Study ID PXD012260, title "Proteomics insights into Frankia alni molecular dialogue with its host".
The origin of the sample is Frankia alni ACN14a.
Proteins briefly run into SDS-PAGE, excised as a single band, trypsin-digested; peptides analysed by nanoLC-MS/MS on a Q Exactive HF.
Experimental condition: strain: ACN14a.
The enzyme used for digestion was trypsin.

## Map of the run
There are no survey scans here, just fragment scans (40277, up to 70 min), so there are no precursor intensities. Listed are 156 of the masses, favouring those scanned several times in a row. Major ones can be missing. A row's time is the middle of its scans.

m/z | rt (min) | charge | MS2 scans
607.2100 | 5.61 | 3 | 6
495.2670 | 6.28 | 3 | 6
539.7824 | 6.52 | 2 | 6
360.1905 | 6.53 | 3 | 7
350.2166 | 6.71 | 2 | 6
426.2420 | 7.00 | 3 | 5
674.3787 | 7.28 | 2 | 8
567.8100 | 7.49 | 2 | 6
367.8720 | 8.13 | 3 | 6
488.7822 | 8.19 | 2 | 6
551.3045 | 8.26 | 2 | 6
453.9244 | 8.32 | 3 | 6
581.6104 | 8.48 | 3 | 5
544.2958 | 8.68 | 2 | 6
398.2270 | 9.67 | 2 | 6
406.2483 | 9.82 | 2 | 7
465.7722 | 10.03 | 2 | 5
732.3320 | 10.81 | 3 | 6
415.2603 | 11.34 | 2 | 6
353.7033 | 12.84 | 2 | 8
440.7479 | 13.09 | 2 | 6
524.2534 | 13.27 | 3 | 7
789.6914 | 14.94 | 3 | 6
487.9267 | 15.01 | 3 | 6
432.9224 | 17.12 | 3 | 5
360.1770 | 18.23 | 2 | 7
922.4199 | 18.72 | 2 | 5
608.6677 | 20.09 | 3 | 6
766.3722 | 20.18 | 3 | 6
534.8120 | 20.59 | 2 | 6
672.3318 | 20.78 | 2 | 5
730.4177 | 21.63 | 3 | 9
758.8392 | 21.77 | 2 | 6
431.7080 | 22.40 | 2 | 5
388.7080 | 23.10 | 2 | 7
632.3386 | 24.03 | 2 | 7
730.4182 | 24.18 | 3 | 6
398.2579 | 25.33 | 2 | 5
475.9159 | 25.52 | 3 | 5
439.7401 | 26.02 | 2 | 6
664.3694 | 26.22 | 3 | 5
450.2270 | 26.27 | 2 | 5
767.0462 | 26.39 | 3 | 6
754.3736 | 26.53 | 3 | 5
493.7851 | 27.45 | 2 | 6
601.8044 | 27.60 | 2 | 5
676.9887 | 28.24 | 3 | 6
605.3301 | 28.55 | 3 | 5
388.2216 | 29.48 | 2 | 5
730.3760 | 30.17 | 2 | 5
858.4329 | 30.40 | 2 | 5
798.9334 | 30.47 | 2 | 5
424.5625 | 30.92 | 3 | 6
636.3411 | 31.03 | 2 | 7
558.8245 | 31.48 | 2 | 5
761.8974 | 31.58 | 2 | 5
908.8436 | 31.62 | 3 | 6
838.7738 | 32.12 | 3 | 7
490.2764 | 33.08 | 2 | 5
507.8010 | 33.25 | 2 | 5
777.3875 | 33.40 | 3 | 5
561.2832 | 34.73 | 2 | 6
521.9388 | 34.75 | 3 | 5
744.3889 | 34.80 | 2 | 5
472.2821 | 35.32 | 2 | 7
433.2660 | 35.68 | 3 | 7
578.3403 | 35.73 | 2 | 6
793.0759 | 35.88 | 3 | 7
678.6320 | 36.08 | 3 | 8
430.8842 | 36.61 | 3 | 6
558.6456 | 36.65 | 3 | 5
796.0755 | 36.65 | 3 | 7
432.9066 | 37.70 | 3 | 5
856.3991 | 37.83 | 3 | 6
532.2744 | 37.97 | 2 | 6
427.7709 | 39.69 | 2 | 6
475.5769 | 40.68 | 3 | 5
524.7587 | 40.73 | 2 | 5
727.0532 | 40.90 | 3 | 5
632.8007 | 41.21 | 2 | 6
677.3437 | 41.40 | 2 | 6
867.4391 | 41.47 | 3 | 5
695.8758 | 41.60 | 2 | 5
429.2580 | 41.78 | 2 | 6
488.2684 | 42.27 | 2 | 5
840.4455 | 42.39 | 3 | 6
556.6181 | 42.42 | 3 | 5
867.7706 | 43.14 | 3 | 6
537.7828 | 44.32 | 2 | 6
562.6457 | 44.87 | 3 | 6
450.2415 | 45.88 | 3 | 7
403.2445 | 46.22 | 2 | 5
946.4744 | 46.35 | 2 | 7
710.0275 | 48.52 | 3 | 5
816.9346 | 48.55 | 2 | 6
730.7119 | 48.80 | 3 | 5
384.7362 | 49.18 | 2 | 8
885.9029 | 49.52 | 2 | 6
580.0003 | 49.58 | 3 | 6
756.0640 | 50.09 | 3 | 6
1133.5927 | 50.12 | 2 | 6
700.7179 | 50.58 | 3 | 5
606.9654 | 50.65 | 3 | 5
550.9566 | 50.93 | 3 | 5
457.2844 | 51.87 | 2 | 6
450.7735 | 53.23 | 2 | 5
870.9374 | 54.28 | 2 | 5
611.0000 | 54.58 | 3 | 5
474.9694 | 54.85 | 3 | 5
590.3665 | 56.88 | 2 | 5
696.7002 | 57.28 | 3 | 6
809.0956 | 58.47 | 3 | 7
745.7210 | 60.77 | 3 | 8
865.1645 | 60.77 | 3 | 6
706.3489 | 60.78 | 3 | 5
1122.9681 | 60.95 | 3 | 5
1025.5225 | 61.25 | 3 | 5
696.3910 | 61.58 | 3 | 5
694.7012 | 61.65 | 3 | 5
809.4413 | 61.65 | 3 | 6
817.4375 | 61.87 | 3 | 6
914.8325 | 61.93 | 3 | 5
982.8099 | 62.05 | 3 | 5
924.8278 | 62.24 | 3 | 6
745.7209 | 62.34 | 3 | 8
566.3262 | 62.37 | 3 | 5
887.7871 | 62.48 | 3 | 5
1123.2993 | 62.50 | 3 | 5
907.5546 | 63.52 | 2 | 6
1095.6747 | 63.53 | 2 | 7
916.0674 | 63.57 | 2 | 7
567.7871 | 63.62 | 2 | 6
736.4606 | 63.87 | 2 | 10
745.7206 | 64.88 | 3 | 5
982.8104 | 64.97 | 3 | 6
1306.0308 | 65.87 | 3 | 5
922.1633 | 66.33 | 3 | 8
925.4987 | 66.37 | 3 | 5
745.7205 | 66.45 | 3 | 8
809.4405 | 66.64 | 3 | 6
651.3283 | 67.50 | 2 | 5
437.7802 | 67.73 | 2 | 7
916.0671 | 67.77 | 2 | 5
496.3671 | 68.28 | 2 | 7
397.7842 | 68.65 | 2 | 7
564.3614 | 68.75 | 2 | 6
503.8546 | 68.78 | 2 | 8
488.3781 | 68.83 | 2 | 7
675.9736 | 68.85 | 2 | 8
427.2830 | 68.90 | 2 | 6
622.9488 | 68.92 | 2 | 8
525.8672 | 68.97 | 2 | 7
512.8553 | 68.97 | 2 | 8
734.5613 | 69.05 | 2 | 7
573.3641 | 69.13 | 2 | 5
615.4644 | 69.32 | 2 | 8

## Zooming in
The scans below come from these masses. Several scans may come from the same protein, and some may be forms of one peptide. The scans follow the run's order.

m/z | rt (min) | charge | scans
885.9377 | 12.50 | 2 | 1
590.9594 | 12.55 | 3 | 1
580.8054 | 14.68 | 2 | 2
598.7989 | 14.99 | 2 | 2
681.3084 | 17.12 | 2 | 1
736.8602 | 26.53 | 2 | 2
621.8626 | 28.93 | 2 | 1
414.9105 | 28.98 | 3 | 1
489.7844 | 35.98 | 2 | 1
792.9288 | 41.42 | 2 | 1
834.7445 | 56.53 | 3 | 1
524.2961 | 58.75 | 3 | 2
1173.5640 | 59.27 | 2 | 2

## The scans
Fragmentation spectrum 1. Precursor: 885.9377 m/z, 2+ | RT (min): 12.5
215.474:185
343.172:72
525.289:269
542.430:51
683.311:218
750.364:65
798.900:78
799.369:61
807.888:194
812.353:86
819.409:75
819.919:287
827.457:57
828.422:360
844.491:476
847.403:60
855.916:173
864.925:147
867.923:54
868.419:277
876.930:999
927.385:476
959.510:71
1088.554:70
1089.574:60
Peptide call: DARPAGDEDPYRRPR (probable, 90%)
Assigned peaks:
b_3: 343.172
b_7: 683.311
b_8: 812.353
y_14-H2O^2+: 819.409
y_6-NH3: 827.457
y_14^2+: 828.422
y_6: 844.491
p-H2O^2+: 876.930
b_9: 927.385
y_7: 959.510
y_8: 1088.554

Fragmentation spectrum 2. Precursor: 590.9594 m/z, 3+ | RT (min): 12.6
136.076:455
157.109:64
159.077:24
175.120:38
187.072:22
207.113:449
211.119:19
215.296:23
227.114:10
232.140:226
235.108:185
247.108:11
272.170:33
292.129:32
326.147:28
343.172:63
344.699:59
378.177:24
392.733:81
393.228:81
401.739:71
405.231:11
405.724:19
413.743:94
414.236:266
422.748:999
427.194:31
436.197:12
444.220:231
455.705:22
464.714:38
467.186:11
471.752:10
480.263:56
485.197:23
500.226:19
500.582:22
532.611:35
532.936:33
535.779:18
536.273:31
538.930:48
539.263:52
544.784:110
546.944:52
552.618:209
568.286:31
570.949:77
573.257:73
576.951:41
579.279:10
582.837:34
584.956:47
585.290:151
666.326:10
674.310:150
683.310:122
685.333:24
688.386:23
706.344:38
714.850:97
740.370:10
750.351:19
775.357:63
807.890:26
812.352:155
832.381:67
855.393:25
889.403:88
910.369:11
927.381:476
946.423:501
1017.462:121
The same neutral mass as scan 1, in a different charge state and at about the same time. The peaks in common include scan 1's b_3, b_7, b_8 and b_9.
Peptide call: DARPAGDEDPYRRPR (confident, 99%)
Assigned peaks:
Y immonium: 136.076
y_1-H2O: 157.109
a_2: 159.077
y_1: 175.120
b_2: 187.072
y_2: 272.170
b_3-NH3: 326.147
b_3: 343.172
y_6-NH3^2+: 414.236
y_6^2+: 422.748
y_7-NH3^2+: 471.752
y_7^2+: 480.263
y_8-H2O^2+: 535.779
y_8-NH3^2+: 536.273
y_8^2+: 544.784
y_14^3+: 552.618
b_6: 568.286
p-H2O^3+: 584.956
y_11^2+: 666.326
b_7: 683.310
y_12-NH3^2+: 706.344
y_12^2+: 714.850
b_13^2+: 750.351
b_8: 812.352
b_9: 927.381
Probably co-isolated: YAGGGTTEPDGR [z=2] - y_2 232.140, b_2 235.108, b_3 292.129, y_4 444.220, y_6 674.310, y_7 775.357, y_8 832.381, y_9 889.403, y_10 946.423, y_11 1017.462

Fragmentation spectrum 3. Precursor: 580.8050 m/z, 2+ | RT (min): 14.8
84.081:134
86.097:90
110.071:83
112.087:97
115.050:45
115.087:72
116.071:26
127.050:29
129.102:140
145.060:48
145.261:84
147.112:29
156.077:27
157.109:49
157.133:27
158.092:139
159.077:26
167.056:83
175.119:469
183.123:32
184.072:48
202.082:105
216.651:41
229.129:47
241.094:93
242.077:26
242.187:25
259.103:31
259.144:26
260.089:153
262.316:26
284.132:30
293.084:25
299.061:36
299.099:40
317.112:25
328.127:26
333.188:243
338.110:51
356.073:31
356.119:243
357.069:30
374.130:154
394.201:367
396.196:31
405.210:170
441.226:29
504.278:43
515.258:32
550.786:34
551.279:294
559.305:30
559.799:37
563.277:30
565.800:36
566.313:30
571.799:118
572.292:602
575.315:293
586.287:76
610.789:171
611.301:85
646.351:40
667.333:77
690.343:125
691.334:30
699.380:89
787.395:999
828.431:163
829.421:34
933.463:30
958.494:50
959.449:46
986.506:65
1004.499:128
Peptide call: RASAEALESAR (confident, 99%)
Assigned peaks:
L/I immonium: 86.097
R-NH3 immonium: 112.087
y_1-H2O: 157.109
y_1-NH3: 158.092
y_1: 175.119
y_2-NH3: 229.129
y_3: 333.188
b_5: 515.258
p-H2O^2+: 571.799
p-NH3^2+: 572.292
y_5: 575.315
b_6: 586.287
y_6: 646.351
b_7: 699.380
b_8: 828.431
y_9: 933.463
y_10: 1004.499

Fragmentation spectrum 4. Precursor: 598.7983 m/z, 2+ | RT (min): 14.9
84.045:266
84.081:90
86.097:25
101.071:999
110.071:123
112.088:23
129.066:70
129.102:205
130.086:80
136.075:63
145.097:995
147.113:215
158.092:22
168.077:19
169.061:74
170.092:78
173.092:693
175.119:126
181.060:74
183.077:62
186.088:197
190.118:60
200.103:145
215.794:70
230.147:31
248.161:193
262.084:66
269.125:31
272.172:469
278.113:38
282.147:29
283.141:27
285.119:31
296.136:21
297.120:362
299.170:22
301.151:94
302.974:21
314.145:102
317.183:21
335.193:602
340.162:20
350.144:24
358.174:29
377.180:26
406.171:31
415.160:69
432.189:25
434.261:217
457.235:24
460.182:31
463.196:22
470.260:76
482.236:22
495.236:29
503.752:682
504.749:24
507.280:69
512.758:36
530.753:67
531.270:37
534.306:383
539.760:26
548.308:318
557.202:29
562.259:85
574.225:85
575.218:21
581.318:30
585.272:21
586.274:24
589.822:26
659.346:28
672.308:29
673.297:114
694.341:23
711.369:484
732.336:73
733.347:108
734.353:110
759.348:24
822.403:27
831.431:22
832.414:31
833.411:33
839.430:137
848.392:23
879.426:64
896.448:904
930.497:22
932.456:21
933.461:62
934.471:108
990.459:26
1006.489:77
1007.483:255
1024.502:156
Peptide call: TAQGQYNVSTK (confident, 99%)
Assigned peaks:
Q-NH3 immonium: 84.045
K-NH3 immonium: 84.081
Q immonium: 101.071
y_1-H2O: 129.102
y_1-NH3: 130.086
Y immonium: 136.075
a_2: 145.097
y_1: 147.113
internal QG-CO: 158.092
b_2: 173.092
internal QG: 186.088
internal AQ: 200.103
y_2-H2O: 230.147
y_2: 248.161
internal YN: 278.113
b_3-H2O: 283.141
b_3: 301.151
internal QGQ: 314.145
y_3-H2O: 317.183
y_3: 335.193
b_4-H2O: 340.162
b_4: 358.174
internal YNV: 377.180
internal QYN: 406.171
y_4: 434.261
internal GQYN: 463.196
y_9-H2O^2+: 503.752
y_9^2+: 512.758
y_10-NH3^2+: 539.760
y_5: 548.308
y_6-NH3: 694.341
y_6: 711.369
y_7-NH3: 822.403
y_7: 839.430
y_8-NH3: 879.426
y_8: 896.448
y_9-H2O: 1006.489
y_9-NH3: 1007.483
y_9: 1024.502

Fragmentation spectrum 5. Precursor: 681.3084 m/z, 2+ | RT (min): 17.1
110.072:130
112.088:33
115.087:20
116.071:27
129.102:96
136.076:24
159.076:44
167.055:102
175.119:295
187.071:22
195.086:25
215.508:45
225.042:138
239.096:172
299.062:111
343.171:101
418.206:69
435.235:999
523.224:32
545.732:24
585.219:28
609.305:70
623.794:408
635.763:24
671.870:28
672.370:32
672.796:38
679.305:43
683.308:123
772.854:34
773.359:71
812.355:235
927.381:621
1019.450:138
Relative to scan 2, the neutral mass is about 409.25 Da lighter. The peaks in common include that scan's b_2, b_3, b_7, b_8, b_9 and y_1.
Peptide call: DARPAGDEDPYR (confident, 99%)
Assigned peaks:
R-NH3 immonium: 112.088
Y immonium: 136.076
a_2: 159.076
y_1: 175.119
b_2: 187.071
b_3: 343.171
y_3-NH3: 418.206
y_3: 435.235
internal PAGDED: 585.219
y_11^2+: 623.794
p-NH3^2+: 672.796
y_5: 679.305
b_7: 683.308
b_8: 812.355
b_9: 927.381
y_9: 1019.450

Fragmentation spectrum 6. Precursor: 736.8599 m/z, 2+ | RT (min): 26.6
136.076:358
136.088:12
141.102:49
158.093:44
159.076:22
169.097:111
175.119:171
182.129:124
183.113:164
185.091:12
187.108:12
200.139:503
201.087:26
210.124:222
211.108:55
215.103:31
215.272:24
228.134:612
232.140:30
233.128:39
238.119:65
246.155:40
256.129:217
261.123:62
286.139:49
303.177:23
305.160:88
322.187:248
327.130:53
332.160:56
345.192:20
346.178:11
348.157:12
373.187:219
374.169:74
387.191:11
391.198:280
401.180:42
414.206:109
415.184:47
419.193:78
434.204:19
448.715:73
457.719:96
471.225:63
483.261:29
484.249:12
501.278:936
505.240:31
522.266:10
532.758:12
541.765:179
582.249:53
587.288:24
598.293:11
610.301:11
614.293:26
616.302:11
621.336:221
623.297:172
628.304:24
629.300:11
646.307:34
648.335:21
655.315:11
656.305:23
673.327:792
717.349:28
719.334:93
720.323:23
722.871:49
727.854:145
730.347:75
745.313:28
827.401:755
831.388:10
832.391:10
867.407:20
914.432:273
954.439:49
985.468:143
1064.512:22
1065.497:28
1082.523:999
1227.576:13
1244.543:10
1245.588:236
Peptide call: QVYPASPGGDPTAGR (confident, 99%)
Assigned peaks:
Y immonium: 136.076
internal PA-CO: 141.102
y_1-NH3: 158.093
internal AS: 159.076
internal PA: 169.097
y_1: 175.119
internal SP: 185.091
a_2: 200.139
b_2-H2O: 210.124
b_2-NH3: 211.108
b_2: 228.134
y_2: 232.140
internal YP-CO: 233.128
internal PAS-H2O: 238.119
internal PAS: 256.129
internal YP: 261.123
y_3: 303.177
internal PGGD: 327.130
internal YPA: 332.160
b_3-H2O: 373.187
b_3-NH3: 374.169
b_3: 391.198
y_9^2+: 414.206
internal YPAS: 419.193
y_10-H2O^2+: 448.715
y_10^2+: 457.719
b_4-NH3: 471.225
y_5-NH3: 484.249
y_5: 501.278
y_12-H2O^2+: 532.758
y_12^2+: 541.765
y_6-H2O: 598.293
y_13-H2O^2+: 614.293
y_6: 616.302
y_13^2+: 623.297
b_6-H2O: 628.304
y_7-H2O: 655.315
y_7-NH3: 656.305
y_7: 673.327
p-H2O^2+: 727.854
y_8: 730.347
y_9: 827.401
y_10: 914.432
b_10-H2O: 954.439
y_11: 985.468
y_12-H2O: 1064.512
y_12-NH3: 1065.497
y_12: 1082.523
y_13-H2O: 1227.576
y_13: 1245.588

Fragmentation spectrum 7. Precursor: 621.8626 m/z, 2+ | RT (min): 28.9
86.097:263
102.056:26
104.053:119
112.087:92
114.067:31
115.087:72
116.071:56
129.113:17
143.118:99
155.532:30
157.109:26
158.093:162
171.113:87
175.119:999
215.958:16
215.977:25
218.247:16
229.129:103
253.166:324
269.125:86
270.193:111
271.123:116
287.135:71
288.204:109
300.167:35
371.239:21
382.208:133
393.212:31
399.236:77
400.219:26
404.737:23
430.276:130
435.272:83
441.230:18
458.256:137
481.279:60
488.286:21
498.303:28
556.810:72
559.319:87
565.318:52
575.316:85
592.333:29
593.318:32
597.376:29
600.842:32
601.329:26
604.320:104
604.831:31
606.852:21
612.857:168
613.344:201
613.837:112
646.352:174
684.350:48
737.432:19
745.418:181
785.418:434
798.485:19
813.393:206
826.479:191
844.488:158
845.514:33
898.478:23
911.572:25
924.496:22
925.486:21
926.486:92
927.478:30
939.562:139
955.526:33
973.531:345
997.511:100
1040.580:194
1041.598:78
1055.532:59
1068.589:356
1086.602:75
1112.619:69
Peptide call: IREVVASALER (confident, 99%)
Assigned peaks:
L/I immonium: 86.097
E immonium: 102.056
R-NH3 immonium: 112.087
R immonium: 129.113
y_1-H2O: 157.109
y_1-NH3: 158.093
y_1: 175.119
b_2-NH3: 253.166
b_2: 270.193
y_2-NH3: 287.135
a_3: 371.239
b_3-NH3: 382.208
b_3: 399.236
y_3-NH3: 400.219
b_8-H2O^2+: 404.737
b_4-NH3: 481.279
y_4: 488.286
b_4: 498.303
y_10-NH3^2+: 556.810
y_10^2+: 565.318
y_5: 575.316
b_5: 597.376
p-H2O^2+: 612.857
p-NH3^2+: 613.344
y_6: 646.352
b_7-H2O: 737.432
y_7: 745.418
a_8: 798.485
b_8: 826.479
y_8: 844.488
a_9: 911.572
b_9: 939.562
y_9-H2O: 955.526
y_9: 973.531
Probably co-isolated: GLMRPEEIAAR [z=2] - b_2 171.113, y_4 430.276, b_4 458.256, y_5 559.319, b_6 684.350, y_7 785.418, b_7 813.393, b_9 997.511

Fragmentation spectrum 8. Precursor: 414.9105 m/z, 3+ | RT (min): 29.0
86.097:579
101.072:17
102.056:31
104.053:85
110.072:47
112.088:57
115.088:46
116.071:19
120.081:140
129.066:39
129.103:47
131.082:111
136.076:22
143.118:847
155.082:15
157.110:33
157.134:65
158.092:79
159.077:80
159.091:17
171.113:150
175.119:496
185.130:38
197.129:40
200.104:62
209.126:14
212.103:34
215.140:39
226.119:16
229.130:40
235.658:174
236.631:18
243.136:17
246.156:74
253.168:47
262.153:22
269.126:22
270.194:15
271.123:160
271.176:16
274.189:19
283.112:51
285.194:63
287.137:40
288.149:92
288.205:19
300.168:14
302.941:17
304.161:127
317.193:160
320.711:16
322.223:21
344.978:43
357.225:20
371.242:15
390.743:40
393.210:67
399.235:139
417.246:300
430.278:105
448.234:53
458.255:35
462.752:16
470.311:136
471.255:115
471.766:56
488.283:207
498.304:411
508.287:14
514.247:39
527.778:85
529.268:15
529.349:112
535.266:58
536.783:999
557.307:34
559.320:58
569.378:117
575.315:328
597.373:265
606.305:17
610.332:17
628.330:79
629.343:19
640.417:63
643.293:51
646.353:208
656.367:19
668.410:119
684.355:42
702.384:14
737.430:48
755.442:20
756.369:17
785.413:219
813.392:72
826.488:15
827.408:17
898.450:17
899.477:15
Same neutral mass as scan 7, in a different charge state and at about the same time. Recurring here: scan 7's b_3, b_4, b_5, b_8, y_1, y_4, y_5 and y_6.
Peptide call: IREVVASALER (confident, 99%)
Assigned peaks:
L/I immonium: 86.097
E immonium: 102.056
R-NH3 immonium: 112.088
y_1-H2O: 157.110
y_1-NH3: 158.092
y_1: 175.119
y_3^2+: 209.126
b_2-NH3: 253.168
b_2: 270.194
y_2-NH3: 287.137
y_2: 304.161
a_3: 371.242
b_3: 399.235
y_3: 417.246
a_4: 470.311
y_4-NH3: 471.255
y_4: 488.283
b_4: 498.304
y_5-H2O: 557.307
a_5: 569.378
y_5: 575.315
b_5: 597.373
a_6: 640.417
y_6: 646.353
b_6: 668.410
b_7-H2O: 737.430
b_7: 755.442
b_8: 826.488
Probably co-isolated: GLMRPEEIAAR [z=3] - b_2 171.113, y_2 246.156, y_3 317.193, y_4 430.278, b_4 458.255, y_5 559.320, b_6 684.355, y_7 785.413, b_7 813.392

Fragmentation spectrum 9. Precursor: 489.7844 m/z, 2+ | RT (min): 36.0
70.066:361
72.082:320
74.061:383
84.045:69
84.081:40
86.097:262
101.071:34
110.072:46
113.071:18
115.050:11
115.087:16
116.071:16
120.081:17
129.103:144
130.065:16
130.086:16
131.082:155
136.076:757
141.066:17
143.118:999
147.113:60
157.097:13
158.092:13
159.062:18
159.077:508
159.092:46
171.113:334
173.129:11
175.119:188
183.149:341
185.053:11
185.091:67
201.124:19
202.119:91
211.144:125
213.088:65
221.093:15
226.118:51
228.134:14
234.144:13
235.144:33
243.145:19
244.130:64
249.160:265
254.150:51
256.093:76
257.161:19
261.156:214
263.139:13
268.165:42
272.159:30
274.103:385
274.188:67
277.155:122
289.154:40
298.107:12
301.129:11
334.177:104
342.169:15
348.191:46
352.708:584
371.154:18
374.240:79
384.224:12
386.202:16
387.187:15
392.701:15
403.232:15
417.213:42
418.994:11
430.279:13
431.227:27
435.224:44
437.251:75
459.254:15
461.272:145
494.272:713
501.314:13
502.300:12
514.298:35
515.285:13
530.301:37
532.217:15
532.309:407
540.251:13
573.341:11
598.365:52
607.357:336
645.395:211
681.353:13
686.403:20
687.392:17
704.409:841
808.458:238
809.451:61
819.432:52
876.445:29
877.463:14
Peptide call: AVYLASLNK (confident, 99%)
Assigned peaks:
V immonium: 72.082
K-NH3 immonium: 84.081
L/I immonium: 86.097
y_1-H2O: 129.103
y_1-NH3: 130.086
Y immonium: 136.076
a_2: 143.118
y_1: 147.113
b_2: 171.113
y_2-H2O: 243.145
y_2-NH3: 244.130
internal LAS-H2O: 254.150
y_2: 261.156
internal LAS: 272.159
b_3: 334.177
internal YLA: 348.191
y_3: 374.240
internal ASLN: 386.202
internal YLAS: 435.224
y_4: 461.272
y_5-H2O: 514.298
y_5-NH3: 515.285
y_5: 532.309
y_6: 645.395
y_7: 808.458
Probably co-isolated: TGDPLGYVR [z=2] - b_2 159.077, y_1 175.119, b_3 274.103, y_2 274.188, b_4 371.154, y_3 437.251, y_4 494.272, y_5 607.357, y_6 704.409, y_7 819.432

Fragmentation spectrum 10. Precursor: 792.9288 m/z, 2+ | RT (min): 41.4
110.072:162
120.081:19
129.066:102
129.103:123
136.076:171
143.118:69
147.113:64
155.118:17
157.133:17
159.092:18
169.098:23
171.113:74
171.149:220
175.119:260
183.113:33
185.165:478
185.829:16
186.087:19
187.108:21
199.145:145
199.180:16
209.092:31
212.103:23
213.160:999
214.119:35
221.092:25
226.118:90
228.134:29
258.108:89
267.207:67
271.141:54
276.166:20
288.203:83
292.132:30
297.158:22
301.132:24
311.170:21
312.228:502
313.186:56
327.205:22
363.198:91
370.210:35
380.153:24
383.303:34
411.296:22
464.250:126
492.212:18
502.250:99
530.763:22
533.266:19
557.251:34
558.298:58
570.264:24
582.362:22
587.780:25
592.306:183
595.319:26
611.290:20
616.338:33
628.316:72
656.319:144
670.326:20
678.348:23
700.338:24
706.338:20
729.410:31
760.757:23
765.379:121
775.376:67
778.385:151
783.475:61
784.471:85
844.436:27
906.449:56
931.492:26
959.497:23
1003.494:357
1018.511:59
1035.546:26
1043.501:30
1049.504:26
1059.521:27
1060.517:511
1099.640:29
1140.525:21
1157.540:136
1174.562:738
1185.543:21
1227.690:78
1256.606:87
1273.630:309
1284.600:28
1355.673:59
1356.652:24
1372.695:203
Peptide call: IVVVNGPQWQTSTR (confident, 99%)
Assigned peaks:
W immonium: 159.092
internal VV-CO: 171.149
y_1: 175.119
a_2: 185.165
internal VV: 199.145
b_2: 213.160
internal VN: 214.119
internal PQ: 226.118
internal VNG: 271.141
y_2: 276.166
b_3: 312.228
internal VVN: 313.186
y_3: 363.198
internal VVNG: 370.210
a_4: 383.303
b_4: 411.296
y_4: 464.250
y_8^2+: 502.250
y_9^2+: 530.763
b_6: 582.362
y_10^2+: 587.780
y_5: 592.306
y_11-H2O^2+: 628.316
y_12-NH3^2+: 678.348
y_6: 778.385
y_7: 906.449
y_8: 1003.494
y_9-NH3: 1043.501
y_9: 1060.517
y_10-NH3: 1157.540
y_10: 1174.562
y_11-NH3: 1256.606
y_11: 1273.630
y_12-NH3: 1355.673
y_12: 1372.695

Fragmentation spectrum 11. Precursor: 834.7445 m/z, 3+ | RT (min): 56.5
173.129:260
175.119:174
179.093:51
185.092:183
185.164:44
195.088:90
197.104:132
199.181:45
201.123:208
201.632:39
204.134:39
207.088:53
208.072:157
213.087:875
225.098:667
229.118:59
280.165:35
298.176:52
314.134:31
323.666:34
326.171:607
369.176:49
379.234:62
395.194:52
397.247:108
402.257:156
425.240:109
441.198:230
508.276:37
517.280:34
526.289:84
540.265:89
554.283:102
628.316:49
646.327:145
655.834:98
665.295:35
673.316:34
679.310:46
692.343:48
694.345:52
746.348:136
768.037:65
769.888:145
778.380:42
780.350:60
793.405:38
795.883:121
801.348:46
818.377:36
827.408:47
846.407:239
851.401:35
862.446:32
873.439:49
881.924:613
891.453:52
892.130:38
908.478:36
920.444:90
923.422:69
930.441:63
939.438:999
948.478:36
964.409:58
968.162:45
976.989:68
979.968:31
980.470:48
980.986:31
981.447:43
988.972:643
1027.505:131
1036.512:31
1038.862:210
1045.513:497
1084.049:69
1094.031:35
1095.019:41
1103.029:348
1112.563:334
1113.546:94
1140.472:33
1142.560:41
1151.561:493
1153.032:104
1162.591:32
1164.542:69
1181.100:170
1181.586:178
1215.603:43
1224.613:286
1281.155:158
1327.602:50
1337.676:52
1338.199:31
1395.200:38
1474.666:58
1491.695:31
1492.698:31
Peptide call: VTPDLVDATVFYTVYGDEDARR (confident, 99%)
Assigned peaks:
a_2: 173.129
y_1: 175.119
internal PD-CO: 185.092
b_2: 201.123
y_3^2+: 201.632
internal PD: 213.087
internal DL: 229.118
b_3-H2O: 280.165
b_3: 298.176
internal TPD: 314.134
y_5^2+: 323.666
internal PDL: 326.171
b_4-H2O: 395.194
y_3: 402.257
internal PDLV: 425.240
b_5-H2O: 508.276
y_4: 517.280
b_5: 526.289
internal PDLVD: 540.265
y_5-H2O: 628.316
y_5: 646.327
y_12^2+: 746.348
y_20^3+: 768.037
b_8-H2O: 793.405
y_13^2+: 795.883
y_7-NH3: 801.348
y_7: 818.377
y_14^2+: 846.407
y_15^2+: 881.924
y_16-H2O^2+: 930.441
y_16^2+: 939.438
y_8-NH3: 964.409
y_17-H2O^2+: 979.968
y_17-H2O^2+ M+1: 980.470
y_8: 981.447
y_17^2+: 988.972
y_18-H2O^2+: 1036.512
y_18^2+: 1045.513
y_19-H2O^2+: 1094.031
y_19^2+: 1103.029
y_20^2+: 1151.561
y_11-NH3: 1327.602
y_12-NH3: 1474.666
y_12: 1491.695
y_12 M+1: 1492.698

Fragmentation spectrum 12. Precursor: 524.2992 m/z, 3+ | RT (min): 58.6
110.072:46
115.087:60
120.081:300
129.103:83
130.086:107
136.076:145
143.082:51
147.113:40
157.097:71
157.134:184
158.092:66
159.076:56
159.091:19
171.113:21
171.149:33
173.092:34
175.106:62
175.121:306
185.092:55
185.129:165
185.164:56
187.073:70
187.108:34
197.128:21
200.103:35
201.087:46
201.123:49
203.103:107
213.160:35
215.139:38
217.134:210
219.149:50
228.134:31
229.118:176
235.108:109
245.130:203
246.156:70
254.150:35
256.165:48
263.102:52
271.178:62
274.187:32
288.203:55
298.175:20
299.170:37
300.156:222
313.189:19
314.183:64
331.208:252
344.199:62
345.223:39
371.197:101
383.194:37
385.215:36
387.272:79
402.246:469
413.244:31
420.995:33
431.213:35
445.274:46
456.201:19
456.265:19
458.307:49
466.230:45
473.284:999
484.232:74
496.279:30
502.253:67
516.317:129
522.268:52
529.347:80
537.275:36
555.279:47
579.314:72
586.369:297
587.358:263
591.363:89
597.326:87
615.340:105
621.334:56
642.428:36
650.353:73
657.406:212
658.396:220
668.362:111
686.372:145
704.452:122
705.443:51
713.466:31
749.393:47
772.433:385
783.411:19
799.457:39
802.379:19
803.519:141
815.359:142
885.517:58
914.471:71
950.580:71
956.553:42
Peptide call: TTLDALAIDAIAAGVR (confident, 99%)
Assigned peaks:
internal AA-CO: 115.087
internal GV-CO: 129.103
internal AA: 143.082
internal GV: 157.097
internal AL-CO: 157.134
y_1-NH3: 158.092
internal DA-CO: 159.076
a_2: 175.106
y_1: 175.121
b_2-H2O: 185.092
internal AL: 185.129
internal DA: 187.073
internal TL-H2O: 197.128
internal AAG: 200.103
internal LD-CO: 201.123
b_2: 203.103
internal TL: 215.139
internal AGV: 228.134
internal LD: 229.118
internal ALA: 256.165
y_2: 274.187
b_3-H2O: 298.175
internal AAGV: 299.170
internal LDA: 300.156
internal IAAG: 313.189
y_3-NH3: 314.183
y_3: 331.208
y_4-NH3: 385.215
y_4: 402.246
b_4: 431.213
y_5: 473.284
b_5: 502.253
y_6: 586.369
b_6-H2O: 597.326
b_6: 615.340
y_7: 657.406
b_7-H2O: 668.362
b_7: 686.372
y_8: 772.433
b_8: 799.457
y_9: 885.517
y_10: 956.553

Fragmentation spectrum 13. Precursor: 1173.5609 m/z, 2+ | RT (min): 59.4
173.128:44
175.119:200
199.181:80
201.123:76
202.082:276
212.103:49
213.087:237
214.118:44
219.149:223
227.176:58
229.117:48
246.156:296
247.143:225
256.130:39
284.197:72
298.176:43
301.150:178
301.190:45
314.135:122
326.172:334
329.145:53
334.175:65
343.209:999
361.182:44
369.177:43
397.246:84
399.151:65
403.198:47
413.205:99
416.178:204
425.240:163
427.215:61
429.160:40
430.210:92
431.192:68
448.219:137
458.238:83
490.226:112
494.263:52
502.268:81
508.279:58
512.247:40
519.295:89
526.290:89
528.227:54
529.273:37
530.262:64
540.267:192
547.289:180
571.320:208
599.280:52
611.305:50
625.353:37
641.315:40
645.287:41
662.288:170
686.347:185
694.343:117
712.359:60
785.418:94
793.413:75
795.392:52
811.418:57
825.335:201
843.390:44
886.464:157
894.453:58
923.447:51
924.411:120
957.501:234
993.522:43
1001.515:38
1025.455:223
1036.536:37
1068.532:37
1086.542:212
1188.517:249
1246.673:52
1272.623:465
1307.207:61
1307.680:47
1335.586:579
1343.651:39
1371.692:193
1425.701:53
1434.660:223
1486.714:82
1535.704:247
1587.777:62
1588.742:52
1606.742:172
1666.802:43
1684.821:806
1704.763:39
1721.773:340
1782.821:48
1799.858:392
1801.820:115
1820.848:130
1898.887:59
Relative to scan 11, this peptide measures about 156.10 Da lighter. Recurring here: scan 11's b_2, b_3, b_5 and y_1. Moved by the same mass: scan 11's y_3 to 246.156 (y_2 here), y_4 to 361.182 (y_3 here), y_5 to 490.226 (y_4 here), y_8 to 825.335 (y_7 here), y_12 to 1335.586 (y_11 here).
Peptide call: VTPDLVDATVFYTVYGDEDAR (confident, 99%)
Assigned peaks:
a_2: 173.128
y_1: 175.119
b_2: 201.123
y_2: 246.156
b_3: 298.176
internal TPD: 314.135
internal PDL: 326.172
y_3: 361.182
b_4: 413.205
internal PDLV: 425.240
y_4: 490.226
b_5-H2O: 508.279
b_5: 526.290
internal PDLVD: 540.267
internal PDLVDA: 611.305
b_6: 625.353
b_8-H2O: 793.413
b_8: 811.418
y_7: 825.335
b_9-H2O: 894.453
y_8: 924.411
b_10-H2O: 993.522
y_9: 1025.455
y_10: 1188.517
y_11: 1335.586
y_12: 1434.660
y_13: 1535.704
y_14-H2O: 1588.742
y_14: 1606.742
b_15: 1684.821
y_15-NH3: 1704.763
y_15: 1721.773
y_16: 1820.848
Probably co-isolated: FVSNVDPTDVWEATVDLDPAR [z=2] - b_2 247.143, b_3 334.175, y_3 343.209, b_4 448.219, y_4 458.238, b_5 547.289, y_5 571.320, y_6 686.347, y_7 785.418, y_8 886.464, y_9 957.501, y_10 1086.542, y_11 1272.623, y_12 1371.692, y_13 1486.714, y_16 1799.858

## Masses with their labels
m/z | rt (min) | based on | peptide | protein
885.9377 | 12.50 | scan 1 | DARPAGDEDPYRRPR | rbfA
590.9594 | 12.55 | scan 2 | DARPAGDEDPYRRPR | rbfA
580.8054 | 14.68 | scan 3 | RASAEALESAR | rbfA
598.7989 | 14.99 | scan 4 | TAQGQYNVSTK | NLP/P60 family protein (Putative secreted protein) (Partial match) (Q0RNH6)
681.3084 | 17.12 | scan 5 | DARPAGDEDPYR | rbfA
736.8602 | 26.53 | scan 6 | QVYPASPGGDPTAGR | rbfA
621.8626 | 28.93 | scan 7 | IREVVASALER | rbfA
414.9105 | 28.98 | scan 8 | IREVVASALER | rbfA
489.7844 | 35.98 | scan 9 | AVYLASLNK | NLP/P60 family protein (Putative secreted protein) (Partial match) (Q0RNH6)
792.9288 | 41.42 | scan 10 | IVVVNGPQWQTSTR | NLP/P60 family protein (Putative secreted protein) (Partial match) (Q0RNH6)
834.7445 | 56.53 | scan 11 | VTPDLVDATVFYTVYGDEDARR | rbfA
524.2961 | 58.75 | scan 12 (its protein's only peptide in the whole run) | TTLDALAIDAIAAGVR | corA (rests on one peptide)
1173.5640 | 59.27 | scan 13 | VTPDLVDATVFYTVYGDEDAR | rbfA

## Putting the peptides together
- Scans 1, 2, 3, 5, 6, 7, 8, 11 and 13: 7 peptides of Ribosome-binding factor A (rbfA, Q0RDS6). These scans cover residues 14-24, 41-72, 125-139 and 189-203 of its 203 residues.
- Scans 4, 9 and 10: 3 peptides of NLP/P60 family protein (Putative secreted protein) (Partial match) (FRAAL2263, Q0RNH6). These scans cover residues 158-171, 254-262 and 296-306 of its 364 residues.